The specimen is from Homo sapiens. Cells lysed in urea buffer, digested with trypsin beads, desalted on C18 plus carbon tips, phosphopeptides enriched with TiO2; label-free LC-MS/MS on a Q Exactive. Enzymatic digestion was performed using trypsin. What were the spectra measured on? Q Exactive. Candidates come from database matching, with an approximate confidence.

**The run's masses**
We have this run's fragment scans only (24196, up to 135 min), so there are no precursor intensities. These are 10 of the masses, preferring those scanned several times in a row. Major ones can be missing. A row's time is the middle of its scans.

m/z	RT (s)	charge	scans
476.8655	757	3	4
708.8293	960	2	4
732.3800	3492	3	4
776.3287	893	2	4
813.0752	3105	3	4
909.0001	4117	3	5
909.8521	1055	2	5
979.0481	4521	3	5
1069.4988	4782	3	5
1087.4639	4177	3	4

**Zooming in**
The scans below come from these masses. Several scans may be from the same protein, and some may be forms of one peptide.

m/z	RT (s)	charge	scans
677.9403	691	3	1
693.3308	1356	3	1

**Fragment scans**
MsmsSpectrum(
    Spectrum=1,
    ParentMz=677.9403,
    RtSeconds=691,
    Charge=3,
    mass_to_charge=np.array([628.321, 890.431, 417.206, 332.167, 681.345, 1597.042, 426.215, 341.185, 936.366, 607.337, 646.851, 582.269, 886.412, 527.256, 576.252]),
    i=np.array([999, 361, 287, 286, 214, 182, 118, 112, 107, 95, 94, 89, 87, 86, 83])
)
Putative peptide: RGGHSSVS[Phospho]TESESSSFHSS
Assignment confidence: 10%
Runners-up: RGGHSSVSTESESSS[Phospho]FHSS - 10%; RGGHSSVSTESES[Phospho]SSFHSS - 10%; RGGHSSVSTESESS[Phospho]SFHSS - 10%
The fragments leave the site open.
Protein: C-X-C chemokine receptor type 4 (CXCR4, P61073), if the peptide is right
Peak annotations under the best match: 582.269 -> b6, 681.345 -> b7, 936.366 -> y9-H2O, 332.167 -> b7-H2O++, 426.215 -> b9-H3PO4++

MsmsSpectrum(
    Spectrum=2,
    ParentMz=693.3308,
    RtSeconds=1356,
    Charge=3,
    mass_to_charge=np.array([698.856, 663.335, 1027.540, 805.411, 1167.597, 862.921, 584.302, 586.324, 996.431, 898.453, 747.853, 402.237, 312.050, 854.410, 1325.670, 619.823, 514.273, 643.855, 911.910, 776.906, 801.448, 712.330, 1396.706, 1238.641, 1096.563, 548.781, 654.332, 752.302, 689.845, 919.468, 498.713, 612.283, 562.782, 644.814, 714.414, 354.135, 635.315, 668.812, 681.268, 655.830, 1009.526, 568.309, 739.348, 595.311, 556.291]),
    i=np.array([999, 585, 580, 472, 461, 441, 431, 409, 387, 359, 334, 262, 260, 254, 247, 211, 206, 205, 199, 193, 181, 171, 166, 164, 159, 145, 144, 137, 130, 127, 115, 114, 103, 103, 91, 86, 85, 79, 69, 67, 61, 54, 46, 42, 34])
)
Putative peptide: AALDGGVASAAS[Phospho]PESKPSPGTK
Assignment confidence: 99%
Protein: Beta/gamma crystallin domain-containing protein 1 (CRYBG1, Q9Y4K1)
Peak annotations: 402.237 -> y4, 586.324 -> y6, 714.414 -> y7, 801.448 -> y8, 1027.540 -> y10, 514.273 -> y10++, 668.812 -> y13++, 712.330 -> y14++, 747.853 -> y15++, 854.410 -> y18++, 911.910 -> y19++, 584.302 -> b7, 568.309 -> y6-H2O, 1009.526 -> y10-H2O, 1096.563 -> y11-H3PO4, 548.781 -> y11-H3PO4++, 1167.597 -> y12-H3PO4, 1238.641 -> y13-H3PO4, 619.823 -> y13-H3PO4++, 1325.670 -> y14-H3PO4, 663.335 -> y14-H3PO4++, 1396.706 -> y15-H3PO4, 698.856 -> y15-H3PO4++, 776.906 -> y17-H3PO4++, 805.411 -> y18-H3PO4++, 862.921 -> y19-H3PO4++, 919.468 -> y20-H3PO4++

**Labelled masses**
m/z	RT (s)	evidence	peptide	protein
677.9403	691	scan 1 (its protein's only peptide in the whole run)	RGGHSSVS[Phospho]TESESSSFHSS (only a guess)	CXCR4, if the peptide is right (rests on one peptide)
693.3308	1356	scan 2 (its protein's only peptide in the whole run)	AALDGGVASAAS[Phospho]PESKPSPGTK	CRYBG1 (rests on one peptide)